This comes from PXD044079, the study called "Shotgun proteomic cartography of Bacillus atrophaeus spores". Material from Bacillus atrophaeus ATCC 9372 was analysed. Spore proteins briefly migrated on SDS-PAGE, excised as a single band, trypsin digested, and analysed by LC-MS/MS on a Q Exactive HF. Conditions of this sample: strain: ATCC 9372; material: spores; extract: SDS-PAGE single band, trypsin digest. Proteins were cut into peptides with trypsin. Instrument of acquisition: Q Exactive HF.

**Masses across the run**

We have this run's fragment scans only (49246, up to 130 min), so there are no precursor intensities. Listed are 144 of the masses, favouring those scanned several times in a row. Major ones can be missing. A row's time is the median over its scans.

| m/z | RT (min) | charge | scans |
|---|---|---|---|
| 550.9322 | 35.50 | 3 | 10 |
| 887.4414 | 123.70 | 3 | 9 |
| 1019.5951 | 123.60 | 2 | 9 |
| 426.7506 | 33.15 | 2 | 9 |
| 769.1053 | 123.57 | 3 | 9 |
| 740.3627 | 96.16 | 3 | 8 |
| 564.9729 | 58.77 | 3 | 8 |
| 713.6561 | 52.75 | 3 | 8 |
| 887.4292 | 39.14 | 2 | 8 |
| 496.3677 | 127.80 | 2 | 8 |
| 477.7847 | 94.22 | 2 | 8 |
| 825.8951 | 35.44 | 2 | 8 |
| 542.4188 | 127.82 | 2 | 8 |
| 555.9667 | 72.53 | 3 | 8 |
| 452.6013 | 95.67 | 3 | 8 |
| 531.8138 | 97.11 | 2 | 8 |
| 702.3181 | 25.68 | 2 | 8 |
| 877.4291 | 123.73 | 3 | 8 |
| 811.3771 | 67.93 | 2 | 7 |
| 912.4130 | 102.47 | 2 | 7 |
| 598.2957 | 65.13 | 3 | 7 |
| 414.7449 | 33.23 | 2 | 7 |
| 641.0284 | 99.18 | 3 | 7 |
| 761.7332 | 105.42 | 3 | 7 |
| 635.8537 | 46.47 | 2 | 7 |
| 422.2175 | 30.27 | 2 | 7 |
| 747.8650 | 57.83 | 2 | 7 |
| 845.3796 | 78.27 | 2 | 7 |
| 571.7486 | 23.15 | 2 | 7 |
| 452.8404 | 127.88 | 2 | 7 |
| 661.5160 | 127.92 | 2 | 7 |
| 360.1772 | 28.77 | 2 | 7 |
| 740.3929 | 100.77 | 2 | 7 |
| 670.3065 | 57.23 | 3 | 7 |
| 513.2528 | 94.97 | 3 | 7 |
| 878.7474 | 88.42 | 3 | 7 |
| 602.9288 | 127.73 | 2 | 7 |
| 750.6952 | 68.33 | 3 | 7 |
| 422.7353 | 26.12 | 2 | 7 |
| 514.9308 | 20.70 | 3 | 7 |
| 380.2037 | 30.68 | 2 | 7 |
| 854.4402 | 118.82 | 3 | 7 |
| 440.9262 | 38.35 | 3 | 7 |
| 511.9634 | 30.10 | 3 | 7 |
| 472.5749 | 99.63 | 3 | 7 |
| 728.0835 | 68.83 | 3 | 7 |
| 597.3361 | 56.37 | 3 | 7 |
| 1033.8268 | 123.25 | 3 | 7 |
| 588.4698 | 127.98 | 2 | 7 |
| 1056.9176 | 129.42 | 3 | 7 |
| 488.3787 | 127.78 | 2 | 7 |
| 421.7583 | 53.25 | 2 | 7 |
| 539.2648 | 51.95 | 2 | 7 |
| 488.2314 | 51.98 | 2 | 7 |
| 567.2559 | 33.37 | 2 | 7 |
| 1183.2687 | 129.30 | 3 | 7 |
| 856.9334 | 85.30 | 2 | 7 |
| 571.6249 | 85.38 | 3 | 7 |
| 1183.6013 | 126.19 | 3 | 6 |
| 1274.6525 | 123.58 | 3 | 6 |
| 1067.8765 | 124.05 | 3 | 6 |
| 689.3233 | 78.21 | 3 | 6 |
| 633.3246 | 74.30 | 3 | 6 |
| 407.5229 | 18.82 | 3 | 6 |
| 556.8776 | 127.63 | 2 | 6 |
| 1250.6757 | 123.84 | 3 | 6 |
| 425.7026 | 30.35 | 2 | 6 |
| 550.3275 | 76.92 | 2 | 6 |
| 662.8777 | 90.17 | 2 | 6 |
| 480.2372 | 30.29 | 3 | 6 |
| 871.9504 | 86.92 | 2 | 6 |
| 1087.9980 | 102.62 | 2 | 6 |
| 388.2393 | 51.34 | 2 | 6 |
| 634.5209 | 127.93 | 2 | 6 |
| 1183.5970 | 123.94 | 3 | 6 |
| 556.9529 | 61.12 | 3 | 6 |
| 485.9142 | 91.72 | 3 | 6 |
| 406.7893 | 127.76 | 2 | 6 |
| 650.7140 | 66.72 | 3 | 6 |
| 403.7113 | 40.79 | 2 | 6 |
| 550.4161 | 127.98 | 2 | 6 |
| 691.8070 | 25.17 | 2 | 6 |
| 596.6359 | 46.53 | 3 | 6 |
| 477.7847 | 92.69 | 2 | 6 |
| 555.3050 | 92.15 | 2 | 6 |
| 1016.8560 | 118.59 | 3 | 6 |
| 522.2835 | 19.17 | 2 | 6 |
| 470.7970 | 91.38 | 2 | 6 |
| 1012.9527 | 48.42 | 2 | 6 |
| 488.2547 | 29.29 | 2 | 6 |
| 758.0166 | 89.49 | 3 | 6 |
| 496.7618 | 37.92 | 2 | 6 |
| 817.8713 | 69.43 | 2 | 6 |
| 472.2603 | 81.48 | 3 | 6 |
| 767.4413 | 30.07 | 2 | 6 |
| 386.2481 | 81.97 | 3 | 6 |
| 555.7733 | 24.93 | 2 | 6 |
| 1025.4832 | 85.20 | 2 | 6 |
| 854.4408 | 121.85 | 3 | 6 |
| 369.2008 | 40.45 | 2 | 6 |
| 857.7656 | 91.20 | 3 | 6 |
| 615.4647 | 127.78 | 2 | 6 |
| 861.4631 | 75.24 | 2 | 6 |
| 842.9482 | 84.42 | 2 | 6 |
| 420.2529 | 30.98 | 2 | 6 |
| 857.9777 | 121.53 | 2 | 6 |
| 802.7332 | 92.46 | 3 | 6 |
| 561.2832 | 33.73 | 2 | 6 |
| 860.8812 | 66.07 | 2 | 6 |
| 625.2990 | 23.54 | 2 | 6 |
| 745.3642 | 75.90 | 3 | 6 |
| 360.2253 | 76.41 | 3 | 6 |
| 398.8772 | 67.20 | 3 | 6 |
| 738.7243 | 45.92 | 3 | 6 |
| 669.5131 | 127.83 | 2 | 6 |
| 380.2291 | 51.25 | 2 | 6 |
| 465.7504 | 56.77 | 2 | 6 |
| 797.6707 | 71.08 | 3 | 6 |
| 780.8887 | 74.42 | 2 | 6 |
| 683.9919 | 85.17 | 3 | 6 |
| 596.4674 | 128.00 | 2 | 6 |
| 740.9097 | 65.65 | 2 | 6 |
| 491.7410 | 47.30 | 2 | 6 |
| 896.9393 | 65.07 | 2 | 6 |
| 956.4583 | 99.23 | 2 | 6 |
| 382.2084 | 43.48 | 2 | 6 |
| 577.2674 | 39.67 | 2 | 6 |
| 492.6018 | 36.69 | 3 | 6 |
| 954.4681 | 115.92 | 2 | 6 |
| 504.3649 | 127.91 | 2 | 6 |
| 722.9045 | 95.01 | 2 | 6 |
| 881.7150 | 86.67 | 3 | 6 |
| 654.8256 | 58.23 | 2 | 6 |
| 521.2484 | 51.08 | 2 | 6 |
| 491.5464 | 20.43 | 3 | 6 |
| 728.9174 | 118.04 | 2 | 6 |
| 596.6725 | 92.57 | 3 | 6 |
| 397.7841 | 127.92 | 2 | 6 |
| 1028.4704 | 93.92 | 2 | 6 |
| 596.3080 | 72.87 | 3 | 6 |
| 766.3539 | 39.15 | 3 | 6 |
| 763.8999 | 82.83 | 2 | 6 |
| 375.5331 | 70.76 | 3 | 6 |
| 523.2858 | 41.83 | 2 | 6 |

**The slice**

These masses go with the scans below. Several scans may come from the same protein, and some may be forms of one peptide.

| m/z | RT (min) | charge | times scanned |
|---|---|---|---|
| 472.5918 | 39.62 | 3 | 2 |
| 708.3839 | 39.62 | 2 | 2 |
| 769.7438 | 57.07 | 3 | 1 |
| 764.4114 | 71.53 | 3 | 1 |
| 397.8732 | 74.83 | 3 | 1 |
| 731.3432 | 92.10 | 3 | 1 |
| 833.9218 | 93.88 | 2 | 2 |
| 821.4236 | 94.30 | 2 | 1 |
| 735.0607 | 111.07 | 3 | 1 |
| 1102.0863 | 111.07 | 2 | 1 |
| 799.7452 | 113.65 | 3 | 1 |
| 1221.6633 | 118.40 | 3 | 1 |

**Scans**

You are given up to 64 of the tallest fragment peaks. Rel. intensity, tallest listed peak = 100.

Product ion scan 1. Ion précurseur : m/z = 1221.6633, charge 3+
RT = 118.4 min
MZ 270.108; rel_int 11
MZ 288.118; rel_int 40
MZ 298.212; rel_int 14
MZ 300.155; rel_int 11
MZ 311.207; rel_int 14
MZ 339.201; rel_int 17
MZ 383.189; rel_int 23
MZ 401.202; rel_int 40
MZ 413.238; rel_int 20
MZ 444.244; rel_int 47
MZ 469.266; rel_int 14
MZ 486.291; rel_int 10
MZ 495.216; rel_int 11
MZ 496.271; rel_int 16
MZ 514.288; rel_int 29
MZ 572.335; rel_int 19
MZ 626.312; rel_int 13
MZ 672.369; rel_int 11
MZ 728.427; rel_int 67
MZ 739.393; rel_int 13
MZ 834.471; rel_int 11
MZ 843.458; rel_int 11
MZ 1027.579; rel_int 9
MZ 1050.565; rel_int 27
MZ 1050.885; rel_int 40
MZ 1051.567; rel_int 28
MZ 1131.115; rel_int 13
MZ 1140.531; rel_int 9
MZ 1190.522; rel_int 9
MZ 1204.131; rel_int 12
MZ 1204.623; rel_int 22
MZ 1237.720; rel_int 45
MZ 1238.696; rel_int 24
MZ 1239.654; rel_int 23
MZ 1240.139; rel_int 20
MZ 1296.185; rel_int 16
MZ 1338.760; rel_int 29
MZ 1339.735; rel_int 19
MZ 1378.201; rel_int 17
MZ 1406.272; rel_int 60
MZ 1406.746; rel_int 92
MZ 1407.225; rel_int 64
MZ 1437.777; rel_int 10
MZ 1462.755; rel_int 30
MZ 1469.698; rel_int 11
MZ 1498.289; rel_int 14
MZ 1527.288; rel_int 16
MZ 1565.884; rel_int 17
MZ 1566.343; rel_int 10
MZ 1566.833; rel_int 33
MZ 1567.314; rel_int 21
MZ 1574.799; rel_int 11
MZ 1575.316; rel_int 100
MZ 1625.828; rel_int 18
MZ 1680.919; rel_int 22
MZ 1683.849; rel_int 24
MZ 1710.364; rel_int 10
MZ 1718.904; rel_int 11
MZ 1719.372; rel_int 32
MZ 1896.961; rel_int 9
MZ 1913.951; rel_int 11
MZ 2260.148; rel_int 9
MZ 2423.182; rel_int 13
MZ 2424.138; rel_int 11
Peptide call: IIADTPGAIGYLAFSYLTDDKVTPLAIDGVKPEAK
Conf.: secure
Peak annotations:
444.244	y4
572.335	y5 +K
728.427	y7 +GV
843.458	y8 +D
1027.579	y10 +AI
1237.720	y12 +PL
1338.760	y13 +T
1204.131	y22^2
1239.654	y23^2 +A
1296.185	y24^2 +L
1406.272	y26^2 +GY
1498.289	y28^2 +AI
1575.316	y30^2 +PG
1718.904	y33^2 +ADT
298.212	b3 +IIA
413.238	b4 +D
514.288	b5 +T
739.393	b8 +PGA
1566.343	y30-H2O^2
1566.833	y30-NH3^2
1710.364	y33-NH3^2
496.271	b5-H2O
834.471	b9-H2O
1238.696	b13-H2O
1204.623	b23-H2O^2
486.291	a5
270.108	int(ADT-H2O)
288.118	int(ADT)
300.155	int(IAD)
339.201	int(PGAI)
401.202	int(IADT)

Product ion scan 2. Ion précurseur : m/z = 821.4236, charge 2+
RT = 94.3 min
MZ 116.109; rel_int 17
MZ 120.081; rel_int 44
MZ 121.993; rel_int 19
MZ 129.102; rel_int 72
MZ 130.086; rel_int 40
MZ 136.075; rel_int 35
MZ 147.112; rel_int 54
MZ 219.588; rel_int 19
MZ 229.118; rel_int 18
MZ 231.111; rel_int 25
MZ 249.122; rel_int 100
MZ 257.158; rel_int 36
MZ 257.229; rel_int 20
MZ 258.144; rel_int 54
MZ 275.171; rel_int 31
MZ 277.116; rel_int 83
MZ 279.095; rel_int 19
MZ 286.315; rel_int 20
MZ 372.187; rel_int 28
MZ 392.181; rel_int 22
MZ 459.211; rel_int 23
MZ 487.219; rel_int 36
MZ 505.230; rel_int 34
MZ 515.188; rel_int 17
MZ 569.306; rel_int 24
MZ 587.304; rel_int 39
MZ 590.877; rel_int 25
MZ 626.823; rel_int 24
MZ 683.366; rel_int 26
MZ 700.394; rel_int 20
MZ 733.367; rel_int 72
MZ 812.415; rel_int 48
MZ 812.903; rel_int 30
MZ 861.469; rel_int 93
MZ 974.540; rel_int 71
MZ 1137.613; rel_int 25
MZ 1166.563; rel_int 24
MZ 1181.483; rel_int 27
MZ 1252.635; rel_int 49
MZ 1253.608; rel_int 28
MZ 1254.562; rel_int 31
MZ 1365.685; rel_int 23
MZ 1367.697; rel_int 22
Peptide call: EFLDYLKSEEIQK
Conf.: secure
Peak annotations:
147.112	y1 +K
275.171	y2 +Q
733.367	y6
861.469	y7 +K
974.540	y8 +L
1137.613	y9 +Y
569.306	y9^2
1252.635	y10 +D
626.823	y10^2
683.366	y11^2 +L
277.116	b2 +EF
505.230	b4 +LD
1367.697	b11
129.102	y1-H2O
130.086	y1-NH3
257.158	y2-H2O
258.144	y2-NH3
372.187	b3-H2O
487.219	b4-H2O
249.122	a2
812.415	precursor-H2O^2
812.903	precursor-NH3^2
229.118	int(LD)
279.095	int(DY)
392.181	int(LDY)
459.211	int(SEEI)
120.081	imm F
136.075	imm Y

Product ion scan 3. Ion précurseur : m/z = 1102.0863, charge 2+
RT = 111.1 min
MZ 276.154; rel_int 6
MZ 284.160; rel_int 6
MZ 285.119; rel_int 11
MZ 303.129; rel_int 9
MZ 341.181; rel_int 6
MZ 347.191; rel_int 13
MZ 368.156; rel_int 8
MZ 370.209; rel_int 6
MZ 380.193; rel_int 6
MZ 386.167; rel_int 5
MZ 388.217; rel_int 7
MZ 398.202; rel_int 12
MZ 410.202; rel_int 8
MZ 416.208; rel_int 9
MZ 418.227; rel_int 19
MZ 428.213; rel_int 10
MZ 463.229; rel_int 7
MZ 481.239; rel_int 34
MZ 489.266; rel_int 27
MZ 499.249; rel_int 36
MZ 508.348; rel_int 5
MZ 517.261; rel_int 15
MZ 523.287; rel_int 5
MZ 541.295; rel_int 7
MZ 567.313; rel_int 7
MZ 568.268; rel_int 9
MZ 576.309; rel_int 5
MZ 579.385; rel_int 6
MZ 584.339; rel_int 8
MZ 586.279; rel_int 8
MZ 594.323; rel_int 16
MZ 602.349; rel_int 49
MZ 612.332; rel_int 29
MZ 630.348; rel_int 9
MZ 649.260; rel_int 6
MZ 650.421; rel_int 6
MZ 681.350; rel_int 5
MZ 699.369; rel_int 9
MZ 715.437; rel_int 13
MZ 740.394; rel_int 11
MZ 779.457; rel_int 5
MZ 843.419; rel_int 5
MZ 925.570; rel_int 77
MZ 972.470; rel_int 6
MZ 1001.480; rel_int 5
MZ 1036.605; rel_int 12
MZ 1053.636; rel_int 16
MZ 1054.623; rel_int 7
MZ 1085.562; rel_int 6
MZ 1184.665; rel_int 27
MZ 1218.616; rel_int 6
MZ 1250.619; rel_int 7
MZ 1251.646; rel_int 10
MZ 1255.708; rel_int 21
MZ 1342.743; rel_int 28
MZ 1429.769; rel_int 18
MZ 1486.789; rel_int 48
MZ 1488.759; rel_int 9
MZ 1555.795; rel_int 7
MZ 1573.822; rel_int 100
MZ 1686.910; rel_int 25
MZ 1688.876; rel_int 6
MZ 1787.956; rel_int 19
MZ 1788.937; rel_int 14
Peptide call: ASGSLTISGSSAMQPLILAAAEK
Conf.: secure
Peak annotations:
276.154	y2 +EK
347.191	y3 +A
418.227	y4 +A
489.266	y5 +A
602.349	y6 +L
715.437	y7 +I
925.570	y9 +PL
1053.636	y10 +Q
1184.665	y11 +M
1255.708	y12 +A
1342.743	y13 +S
1429.769	y14 +S
1486.789	y15 +G
1573.822	y16 +S
1686.910	y17 +I
1787.956	y18 +T
303.129	b4
416.208	b5 +L
517.261	b6 +T
630.348	b7 +I
584.339	y6-H2O
1036.605	y10-NH3
1555.795	y16-H2O
285.119	b4-H2O
398.202	b5-H2O
499.249	b6-H2O
612.332	b7-H2O
699.369	b8-H2O
843.419	b10-H2O
1001.480	b12-H2O
388.217	a5
508.348	int(PLILA)
579.385	int(PLILAA)

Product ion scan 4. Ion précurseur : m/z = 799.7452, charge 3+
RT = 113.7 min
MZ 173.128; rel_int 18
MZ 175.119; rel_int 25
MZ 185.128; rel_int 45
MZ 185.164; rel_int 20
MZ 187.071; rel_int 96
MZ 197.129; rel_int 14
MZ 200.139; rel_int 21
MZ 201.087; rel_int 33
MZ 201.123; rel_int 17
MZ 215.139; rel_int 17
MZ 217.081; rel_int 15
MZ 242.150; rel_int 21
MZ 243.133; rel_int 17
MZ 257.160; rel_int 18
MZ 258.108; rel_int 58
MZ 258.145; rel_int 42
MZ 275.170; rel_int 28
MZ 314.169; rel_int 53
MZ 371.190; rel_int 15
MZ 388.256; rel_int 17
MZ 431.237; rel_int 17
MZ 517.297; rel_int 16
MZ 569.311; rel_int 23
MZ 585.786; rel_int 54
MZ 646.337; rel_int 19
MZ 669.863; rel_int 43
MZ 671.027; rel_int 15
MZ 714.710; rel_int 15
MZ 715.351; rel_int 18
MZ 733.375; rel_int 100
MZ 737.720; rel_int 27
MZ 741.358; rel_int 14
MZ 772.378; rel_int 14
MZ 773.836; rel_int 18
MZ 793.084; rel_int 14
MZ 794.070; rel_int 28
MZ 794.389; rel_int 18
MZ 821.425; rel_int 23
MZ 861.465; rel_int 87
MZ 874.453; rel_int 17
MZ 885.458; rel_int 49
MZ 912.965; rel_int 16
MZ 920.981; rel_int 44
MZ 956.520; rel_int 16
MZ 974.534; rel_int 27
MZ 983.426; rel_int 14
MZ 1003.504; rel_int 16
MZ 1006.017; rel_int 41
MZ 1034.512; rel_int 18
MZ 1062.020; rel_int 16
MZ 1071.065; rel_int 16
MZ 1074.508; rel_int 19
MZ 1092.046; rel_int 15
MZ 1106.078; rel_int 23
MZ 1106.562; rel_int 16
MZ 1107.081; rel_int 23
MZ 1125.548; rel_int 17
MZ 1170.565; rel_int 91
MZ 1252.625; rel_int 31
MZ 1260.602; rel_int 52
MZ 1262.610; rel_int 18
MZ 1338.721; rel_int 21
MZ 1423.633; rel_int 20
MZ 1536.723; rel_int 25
Relative to scan 2, this peptide measures about 755.38 Da heavier. Shared peaks include scan 2's y2, y6, y7, y8, y9^2 and y10. Moved by the same mass: that scan's b4 to 1260.602 (b12 here).
Peptide call: GEAEGLAKEFLDYLKSEEIQK
Conf.: secure
Peak annotations:
275.170	y2 +QK
388.256	y3 +I
517.297	y4 +E
646.337	y5 +E
733.375	y6 +S
861.465	y7 +K
431.237	y7^2
974.534	y8 +L
569.311	y9^2 +Y
1252.625	y10 +D
821.425	y13^2 +EFL
885.458	y14^2 +K
920.981	y15^2 +A
1106.078	y19^2
737.720	y19^3
187.071	b2 +GE
258.108	b3 +A
1260.602	b12
1062.020	b19^2
257.160	y2-H2O
258.145	y2-NH3
715.351	y6-H2O
794.070	precursor-NH3^3
185.128	int(LA)
200.139	int(AK)
201.087	int(EA)
215.139	int(EI-CO)
217.081	int(SE)
242.150	int(IQ)
243.133	int(EI)
371.190	int(EIQ)

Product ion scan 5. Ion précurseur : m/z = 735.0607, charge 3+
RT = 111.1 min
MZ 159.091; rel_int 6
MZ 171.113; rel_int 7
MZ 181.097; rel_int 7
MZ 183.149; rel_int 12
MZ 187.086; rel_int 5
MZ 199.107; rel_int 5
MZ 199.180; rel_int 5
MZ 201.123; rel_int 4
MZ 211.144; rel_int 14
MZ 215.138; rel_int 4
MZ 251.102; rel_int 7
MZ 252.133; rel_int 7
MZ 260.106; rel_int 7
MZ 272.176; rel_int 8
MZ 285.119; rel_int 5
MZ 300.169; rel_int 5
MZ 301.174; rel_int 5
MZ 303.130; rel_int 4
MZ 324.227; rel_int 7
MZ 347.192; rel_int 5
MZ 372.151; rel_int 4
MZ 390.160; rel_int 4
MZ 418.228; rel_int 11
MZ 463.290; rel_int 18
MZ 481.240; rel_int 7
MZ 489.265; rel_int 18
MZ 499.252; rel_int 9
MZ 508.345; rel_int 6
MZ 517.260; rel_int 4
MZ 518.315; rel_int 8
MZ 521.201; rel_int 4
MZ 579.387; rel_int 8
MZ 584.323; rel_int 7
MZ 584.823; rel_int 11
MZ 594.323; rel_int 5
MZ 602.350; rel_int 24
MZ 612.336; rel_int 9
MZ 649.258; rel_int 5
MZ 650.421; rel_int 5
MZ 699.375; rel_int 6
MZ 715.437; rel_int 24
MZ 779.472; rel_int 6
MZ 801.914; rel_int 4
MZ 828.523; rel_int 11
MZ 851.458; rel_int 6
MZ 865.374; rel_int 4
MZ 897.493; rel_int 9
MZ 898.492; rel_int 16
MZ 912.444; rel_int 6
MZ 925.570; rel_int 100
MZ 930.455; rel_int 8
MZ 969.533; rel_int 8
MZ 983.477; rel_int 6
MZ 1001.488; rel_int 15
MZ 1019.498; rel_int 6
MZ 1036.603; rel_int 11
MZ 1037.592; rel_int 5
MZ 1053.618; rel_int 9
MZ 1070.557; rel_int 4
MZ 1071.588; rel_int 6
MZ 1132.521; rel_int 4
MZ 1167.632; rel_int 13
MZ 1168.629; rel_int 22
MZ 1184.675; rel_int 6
The same neutral mass as scan 3, at another charge and at about the same time. Recurring here: that scan's y3, y4, y5, y6, y7, y9, y10 and y11.
Peptide call: ASGSLTISGSSAMQPLILAAAEK
Conf.: secure
Peak annotations:
347.192	y3 +AEK
418.228	y4 +A
489.265	y5 +A
602.350	y6 +L
715.437	y7 +I
828.523	y8 +L
925.570	y9 +P
463.290	y9^2
1053.618	y10 +Q
1184.675	y11 +M
303.130	b4
517.260	b6 +LT
1019.498	b12
1036.603	y10-NH3
518.315	y10-H2O^2
1167.632	y11-NH3
584.323	y11-NH3^2
285.119	b4-H2O
499.252	b6-H2O
612.336	b7-H2O
699.375	b8-H2O
930.455	b11-H2O
1001.488	b12-H2O
1132.521	b13-H2O
183.149	int(PL-CO)
201.123	int(SL)
211.144	int(PL)
215.138	int(LT)
260.106	int(MQ)
324.227	int(PLI)
508.345	int(PLILA)
579.387	int(PLILAA)

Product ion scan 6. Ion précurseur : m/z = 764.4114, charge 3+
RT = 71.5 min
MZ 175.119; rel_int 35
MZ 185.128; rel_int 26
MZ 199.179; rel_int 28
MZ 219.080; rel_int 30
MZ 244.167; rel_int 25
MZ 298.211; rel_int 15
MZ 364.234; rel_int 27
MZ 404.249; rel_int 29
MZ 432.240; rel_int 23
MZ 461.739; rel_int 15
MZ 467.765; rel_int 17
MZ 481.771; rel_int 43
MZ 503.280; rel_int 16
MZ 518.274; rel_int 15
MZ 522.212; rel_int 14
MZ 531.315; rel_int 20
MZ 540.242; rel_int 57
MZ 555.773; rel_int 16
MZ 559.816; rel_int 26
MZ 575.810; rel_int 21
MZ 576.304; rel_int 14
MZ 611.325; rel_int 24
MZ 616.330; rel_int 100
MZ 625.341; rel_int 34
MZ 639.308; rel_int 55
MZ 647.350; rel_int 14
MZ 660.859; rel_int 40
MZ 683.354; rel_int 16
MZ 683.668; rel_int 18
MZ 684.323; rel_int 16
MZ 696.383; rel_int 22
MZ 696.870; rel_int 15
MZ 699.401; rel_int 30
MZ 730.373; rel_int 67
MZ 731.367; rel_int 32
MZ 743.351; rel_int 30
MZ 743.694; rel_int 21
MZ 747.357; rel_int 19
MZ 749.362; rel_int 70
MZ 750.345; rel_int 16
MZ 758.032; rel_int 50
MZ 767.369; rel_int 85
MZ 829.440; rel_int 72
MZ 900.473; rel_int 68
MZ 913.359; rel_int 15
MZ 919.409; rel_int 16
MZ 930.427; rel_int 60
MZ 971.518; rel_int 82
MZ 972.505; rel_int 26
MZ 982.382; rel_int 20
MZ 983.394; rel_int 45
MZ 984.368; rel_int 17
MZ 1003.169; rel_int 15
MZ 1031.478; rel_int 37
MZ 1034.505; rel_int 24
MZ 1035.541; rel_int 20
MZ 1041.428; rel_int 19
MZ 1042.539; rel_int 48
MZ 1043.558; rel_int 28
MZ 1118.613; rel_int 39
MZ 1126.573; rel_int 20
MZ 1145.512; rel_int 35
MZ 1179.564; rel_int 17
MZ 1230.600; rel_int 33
Peptide call: ALKDHQVAVVGMAAAVNPDTGVK
Conf.: secure
Peak annotations:
404.249	y4
616.330	y6 +PD
730.373	y7 +N
829.440	y8 +V
900.473	y9 +A
971.518	y10 +A
1042.539	y11 +A
1230.600	y13 +GM
185.128	b2 +AL
432.240	b8^2
481.771	b9^2 +V
531.315	b10^2 +V
1118.613	b11 +G
559.816	b11^2
625.341	b12^2 +M
660.859	b13^2 +A
696.383	b14^2 +A

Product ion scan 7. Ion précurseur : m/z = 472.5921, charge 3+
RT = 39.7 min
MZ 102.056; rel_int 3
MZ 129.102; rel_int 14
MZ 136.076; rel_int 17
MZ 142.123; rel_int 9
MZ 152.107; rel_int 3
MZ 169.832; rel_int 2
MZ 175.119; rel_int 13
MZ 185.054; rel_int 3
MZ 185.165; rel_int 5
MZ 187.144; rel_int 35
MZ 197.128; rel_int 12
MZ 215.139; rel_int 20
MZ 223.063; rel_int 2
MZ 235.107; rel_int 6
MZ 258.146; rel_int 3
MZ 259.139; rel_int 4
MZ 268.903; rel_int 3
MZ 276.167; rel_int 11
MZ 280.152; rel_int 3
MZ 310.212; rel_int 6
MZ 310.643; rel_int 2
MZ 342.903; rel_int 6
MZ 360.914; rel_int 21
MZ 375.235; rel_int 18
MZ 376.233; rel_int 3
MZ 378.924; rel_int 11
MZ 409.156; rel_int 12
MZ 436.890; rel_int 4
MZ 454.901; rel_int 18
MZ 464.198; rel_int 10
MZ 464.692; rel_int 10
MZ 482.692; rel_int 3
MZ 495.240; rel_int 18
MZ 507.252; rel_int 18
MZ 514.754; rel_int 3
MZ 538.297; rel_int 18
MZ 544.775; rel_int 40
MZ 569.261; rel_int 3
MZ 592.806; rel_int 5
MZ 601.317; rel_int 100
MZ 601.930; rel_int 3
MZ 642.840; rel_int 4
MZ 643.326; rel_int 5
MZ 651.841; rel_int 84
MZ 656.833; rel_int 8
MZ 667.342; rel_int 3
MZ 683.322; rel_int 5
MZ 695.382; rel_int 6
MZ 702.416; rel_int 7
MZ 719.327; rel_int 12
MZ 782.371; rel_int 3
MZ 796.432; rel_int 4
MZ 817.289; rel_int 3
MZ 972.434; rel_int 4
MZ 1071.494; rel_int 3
Peptide call: ITLVNRPDSSGTR
Conf.: secure
Peak annotations:
175.119	y1 +R
276.167	y2 +T
507.252	y5 +SSG
719.327	y7 +PD
495.240	y9^2 +NR
544.775	y10^2 +V
601.317	y11^2 +L
651.841	y12^2 +T
215.139	b2 +IT
259.139	y2-NH3
592.806	y11-NH3^2
642.840	y12-H2O^2
643.326	y12-NH3^2
197.128	b2-H2O
310.212	b3-H2O
187.144	a2

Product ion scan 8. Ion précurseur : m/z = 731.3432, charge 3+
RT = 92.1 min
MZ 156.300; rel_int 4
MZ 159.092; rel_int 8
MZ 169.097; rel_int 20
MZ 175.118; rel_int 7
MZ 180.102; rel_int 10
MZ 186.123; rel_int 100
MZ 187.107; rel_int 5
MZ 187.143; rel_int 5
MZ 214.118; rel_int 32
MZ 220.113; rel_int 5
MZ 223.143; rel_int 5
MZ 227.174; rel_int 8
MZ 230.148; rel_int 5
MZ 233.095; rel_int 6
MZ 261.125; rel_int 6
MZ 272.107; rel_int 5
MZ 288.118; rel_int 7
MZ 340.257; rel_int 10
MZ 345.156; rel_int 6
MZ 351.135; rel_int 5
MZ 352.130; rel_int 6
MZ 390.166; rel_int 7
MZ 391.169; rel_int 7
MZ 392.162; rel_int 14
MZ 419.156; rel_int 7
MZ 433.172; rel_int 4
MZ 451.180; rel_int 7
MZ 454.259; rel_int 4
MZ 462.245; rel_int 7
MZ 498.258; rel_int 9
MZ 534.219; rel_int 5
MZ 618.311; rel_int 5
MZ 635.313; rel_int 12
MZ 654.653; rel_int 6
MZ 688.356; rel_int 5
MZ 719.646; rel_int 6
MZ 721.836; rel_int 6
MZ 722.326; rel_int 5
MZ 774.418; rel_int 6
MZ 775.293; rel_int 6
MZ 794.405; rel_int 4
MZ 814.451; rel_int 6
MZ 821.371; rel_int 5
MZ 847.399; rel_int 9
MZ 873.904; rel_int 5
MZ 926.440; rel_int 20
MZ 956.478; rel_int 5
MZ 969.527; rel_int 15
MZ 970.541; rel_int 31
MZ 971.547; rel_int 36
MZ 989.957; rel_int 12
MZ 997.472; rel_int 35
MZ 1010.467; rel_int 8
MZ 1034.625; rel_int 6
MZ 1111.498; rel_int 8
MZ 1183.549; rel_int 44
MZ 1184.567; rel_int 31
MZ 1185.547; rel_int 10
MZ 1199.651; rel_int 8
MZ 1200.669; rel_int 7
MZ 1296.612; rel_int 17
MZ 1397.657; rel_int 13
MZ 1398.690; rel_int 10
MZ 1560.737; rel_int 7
Peptide call: NVMTGEYTIWAYQHSYTK
Conf.: secure
Peak annotations:
498.258	y4
635.313	y5 +H
926.440	y7 +YQ
997.472	y8 +A
1183.549	y9 +W
1296.612	y10 +I
1560.737	y12 +YT
873.904	y14^2 +GE
989.957	y16^2 +MT
214.118	b2 +NV
345.156	b3 +M
230.148	y2-H2O
186.123	a2
233.095	int(MT)
288.118	int(TGE)
419.156	int(MTGE)
451.180	int(TGEY)
159.092	imm W

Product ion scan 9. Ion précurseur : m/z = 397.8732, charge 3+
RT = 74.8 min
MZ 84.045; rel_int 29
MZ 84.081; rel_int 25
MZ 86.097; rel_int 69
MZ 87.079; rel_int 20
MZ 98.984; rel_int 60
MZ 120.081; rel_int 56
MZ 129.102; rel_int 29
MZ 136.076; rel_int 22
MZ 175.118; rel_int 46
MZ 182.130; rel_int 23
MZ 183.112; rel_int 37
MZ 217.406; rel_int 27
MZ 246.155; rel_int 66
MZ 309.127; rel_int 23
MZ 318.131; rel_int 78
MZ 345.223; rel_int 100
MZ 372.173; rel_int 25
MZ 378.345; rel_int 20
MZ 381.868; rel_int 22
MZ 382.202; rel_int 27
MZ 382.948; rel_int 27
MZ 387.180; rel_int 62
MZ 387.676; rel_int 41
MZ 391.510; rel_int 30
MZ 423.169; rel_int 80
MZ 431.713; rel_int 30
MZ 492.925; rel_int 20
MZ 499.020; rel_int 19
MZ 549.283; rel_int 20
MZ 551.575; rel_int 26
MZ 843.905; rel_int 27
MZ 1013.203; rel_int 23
Peptide call: no confident match

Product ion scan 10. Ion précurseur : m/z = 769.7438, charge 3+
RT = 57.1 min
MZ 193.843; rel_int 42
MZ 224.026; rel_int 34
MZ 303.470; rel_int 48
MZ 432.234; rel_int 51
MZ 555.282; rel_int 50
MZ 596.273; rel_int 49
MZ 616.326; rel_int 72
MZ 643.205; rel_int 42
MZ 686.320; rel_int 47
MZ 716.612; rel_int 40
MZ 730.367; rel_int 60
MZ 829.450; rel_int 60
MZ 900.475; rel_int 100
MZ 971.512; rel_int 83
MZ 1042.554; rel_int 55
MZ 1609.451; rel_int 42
Against scan 6, the neutral mass is about 16.00 Da heavier. Shared peaks include that scan's b8^2, y6, y7, y8, y9, y10 and y11.
Peptide call: ALKDHQVAVVGM(ox)AAAVNPDTGVK
Conf.: probable
Peak annotations:
616.326	y6
730.367	y7 +N
829.450	y8 +V
900.475	y9 +A
971.512	y10 +A
1042.554	y11 +A
432.234	b8^2

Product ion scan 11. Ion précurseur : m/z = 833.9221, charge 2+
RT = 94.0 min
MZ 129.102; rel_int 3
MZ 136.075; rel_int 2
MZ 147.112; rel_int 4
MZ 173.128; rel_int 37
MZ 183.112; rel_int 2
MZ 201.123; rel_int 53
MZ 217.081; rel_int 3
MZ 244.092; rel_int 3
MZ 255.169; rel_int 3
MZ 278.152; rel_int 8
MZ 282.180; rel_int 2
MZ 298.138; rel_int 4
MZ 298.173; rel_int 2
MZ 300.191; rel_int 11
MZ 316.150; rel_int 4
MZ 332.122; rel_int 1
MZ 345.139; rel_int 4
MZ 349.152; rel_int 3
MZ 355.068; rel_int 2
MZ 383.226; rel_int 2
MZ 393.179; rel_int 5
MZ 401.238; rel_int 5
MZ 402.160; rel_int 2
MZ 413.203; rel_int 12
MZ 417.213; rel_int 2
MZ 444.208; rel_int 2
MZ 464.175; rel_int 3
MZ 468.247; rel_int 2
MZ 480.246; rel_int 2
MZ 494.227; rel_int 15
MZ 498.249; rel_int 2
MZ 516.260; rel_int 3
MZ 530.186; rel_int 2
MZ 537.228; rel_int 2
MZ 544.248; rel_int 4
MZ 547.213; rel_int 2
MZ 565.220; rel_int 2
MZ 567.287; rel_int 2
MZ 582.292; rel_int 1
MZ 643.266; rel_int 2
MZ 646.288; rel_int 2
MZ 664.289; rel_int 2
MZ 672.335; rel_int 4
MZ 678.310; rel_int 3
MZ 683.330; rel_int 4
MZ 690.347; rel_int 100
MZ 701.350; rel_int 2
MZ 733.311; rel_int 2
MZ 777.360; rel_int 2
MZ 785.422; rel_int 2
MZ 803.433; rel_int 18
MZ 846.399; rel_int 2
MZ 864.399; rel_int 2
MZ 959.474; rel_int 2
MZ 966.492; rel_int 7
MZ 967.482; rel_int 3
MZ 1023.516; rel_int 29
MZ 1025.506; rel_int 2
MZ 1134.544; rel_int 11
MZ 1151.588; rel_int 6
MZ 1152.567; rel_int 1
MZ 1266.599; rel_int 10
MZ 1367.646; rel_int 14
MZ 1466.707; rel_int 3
Peptide call: SIVTDQGYIPVTDMK
Conf.: secure
Peak annotations:
147.112	y1 +K
278.152	y2 +M
393.179	y3 +D
494.227	y4 +T
690.347	y6 +PV
803.433	y7 +I
966.492	y8 +Y
1023.516	y9 +G
1266.599	y11 +DQ
1367.646	y12 +T
1466.707	y13 +V
201.123	b2 +SI
300.191	b3 +V
401.238	b4 +T
516.260	b5 +D
701.350	b7 +QG
864.399	b8 +Y
129.102	y1-H2O
672.335	y6-H2O
785.422	y7-H2O
1134.544	y10-NH3
567.287	y10-H2O^2
183.112	b2-H2O
282.180	b3-H2O
383.226	b4-H2O
498.249	b5-H2O
683.330	b7-H2O
846.399	b8-H2O
959.474	b9-H2O
173.128	a2
217.081	int(TD)
244.092	int(DQ)
298.138	int(VTD-H2O)
298.173	int(PVT)
316.150	int(VTD)
345.139	int(TDQ)
349.152	int(QGY)
402.160	int(TDQG)
413.203	int(PVTD)
444.208	int(VTDQ)
464.175	int(DQGY)
136.075	imm Y

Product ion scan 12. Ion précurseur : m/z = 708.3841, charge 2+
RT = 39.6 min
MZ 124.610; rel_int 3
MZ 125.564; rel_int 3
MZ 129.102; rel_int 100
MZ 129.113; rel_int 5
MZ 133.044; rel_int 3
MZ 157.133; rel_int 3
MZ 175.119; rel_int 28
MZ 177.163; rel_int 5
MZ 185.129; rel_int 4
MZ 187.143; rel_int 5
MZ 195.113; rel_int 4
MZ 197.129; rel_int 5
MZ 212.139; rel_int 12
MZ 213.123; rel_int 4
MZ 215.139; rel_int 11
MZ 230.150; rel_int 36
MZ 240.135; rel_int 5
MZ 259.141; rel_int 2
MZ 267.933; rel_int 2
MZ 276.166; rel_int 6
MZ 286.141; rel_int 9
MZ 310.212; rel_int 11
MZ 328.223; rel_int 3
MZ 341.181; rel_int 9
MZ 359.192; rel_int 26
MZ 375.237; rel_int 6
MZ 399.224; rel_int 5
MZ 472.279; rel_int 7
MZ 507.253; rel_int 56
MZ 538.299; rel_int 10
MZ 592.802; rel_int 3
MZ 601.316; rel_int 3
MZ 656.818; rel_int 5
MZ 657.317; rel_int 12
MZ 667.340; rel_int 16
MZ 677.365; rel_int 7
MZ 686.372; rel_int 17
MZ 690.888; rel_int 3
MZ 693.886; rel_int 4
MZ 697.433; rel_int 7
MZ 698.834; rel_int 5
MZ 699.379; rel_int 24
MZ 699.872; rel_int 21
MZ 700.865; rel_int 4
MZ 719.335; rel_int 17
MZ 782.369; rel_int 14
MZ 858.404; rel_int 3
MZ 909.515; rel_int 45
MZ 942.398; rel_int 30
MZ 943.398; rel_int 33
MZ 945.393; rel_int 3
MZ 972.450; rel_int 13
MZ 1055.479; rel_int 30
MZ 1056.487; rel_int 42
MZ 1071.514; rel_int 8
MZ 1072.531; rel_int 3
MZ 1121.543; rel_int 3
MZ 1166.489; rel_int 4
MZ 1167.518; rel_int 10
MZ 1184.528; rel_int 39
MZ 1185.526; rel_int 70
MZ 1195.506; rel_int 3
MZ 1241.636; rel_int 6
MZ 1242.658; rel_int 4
Same neutral mass as scan 7, in a different charge state and at about the same time. The peaks in common include that scan's b2, y1, y2, y5, y7 and y11^2.
Peptide call: ITLVNRPDSSGTR
Conf.: secure
Peak annotations:
175.119	y1 +R
276.166	y2 +T
507.253	y5 +SSG
719.335	y7 +PD
601.316	y11^2
215.139	b2 +IT
328.223	b3 +L
697.433	b6 +VNR
909.515	b8 +PD
1241.636	b12
259.141	y2-NH3
858.404	y8-NH3
972.450	y9-NH3
1071.514	y10-NH3
592.802	y11-NH3^2
197.129	b2-H2O
310.212	b3-H2O
187.143	a2
699.379	precursor-H2O^2
699.872	precursor-NH3^2
129.113	imm R
Likely interfering peptide: TKELC(cam)DEYVTR (2+), giving b2 230.150, b3 359.192, y3 375.237, b4 472.279, y4 538.299, y5 667.340, y6 782.369, y7 942.398, y8 1055.479, y9 1184.528

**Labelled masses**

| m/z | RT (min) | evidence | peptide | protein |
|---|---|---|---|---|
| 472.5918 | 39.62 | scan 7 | ITLVNRPDSSGTR | Phosphate-binding protein (A0ABM5LZ73) |
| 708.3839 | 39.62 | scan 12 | ITLVNRPDSSGTR | Phosphate-binding protein (A0ABM5LZ73) |
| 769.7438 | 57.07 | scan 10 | ALKDHQVAVVGM(ox)AAAVNPDTGVK | Phosphate-binding protein (A0ABM5LZ73) |
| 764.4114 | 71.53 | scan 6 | ALKDHQVAVVGMAAAVNPDTGVK | Phosphate-binding protein (A0ABM5LZ73) |
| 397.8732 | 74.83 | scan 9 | unassigned | - |
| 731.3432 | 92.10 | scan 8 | NVMTGEYTIWAYQHSYTK | Phosphate-binding protein (A0ABM5LZ73) |
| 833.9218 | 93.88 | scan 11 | SIVTDQGYIPVTDMK | Phosphate-binding protein (A0ABM5LZ73) |
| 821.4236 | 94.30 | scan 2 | EFLDYLKSEEIQK | Phosphate-binding protein (A0ABM5LZ73) |
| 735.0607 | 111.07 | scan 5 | ASGSLTISGSSAMQPLILAAAEK | Phosphate-binding protein (A0ABM5LZ73) |
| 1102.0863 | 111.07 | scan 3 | ASGSLTISGSSAMQPLILAAAEK | Phosphate-binding protein (A0ABM5LZ73) |
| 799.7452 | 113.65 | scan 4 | GEAEGLAKEFLDYLKSEEIQK | Phosphate-binding protein (A0ABM5LZ73) |
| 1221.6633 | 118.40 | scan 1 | IIADTPGAIGYLAFSYLTDDKVTPLAIDGVKPEAK | Phosphate-binding protein (A0ABM5LZ73) |

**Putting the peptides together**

- Scans 1, 2, 3, 4, 5, 6, 7, 8, 10, 11 and 12: 8 peptides of Phosphate-binding protein (BATR1942_10810, A0ABM5LZ73). These scans cover residues 42-64, 112-134, 162-174 and 202-290 of its 300 residues.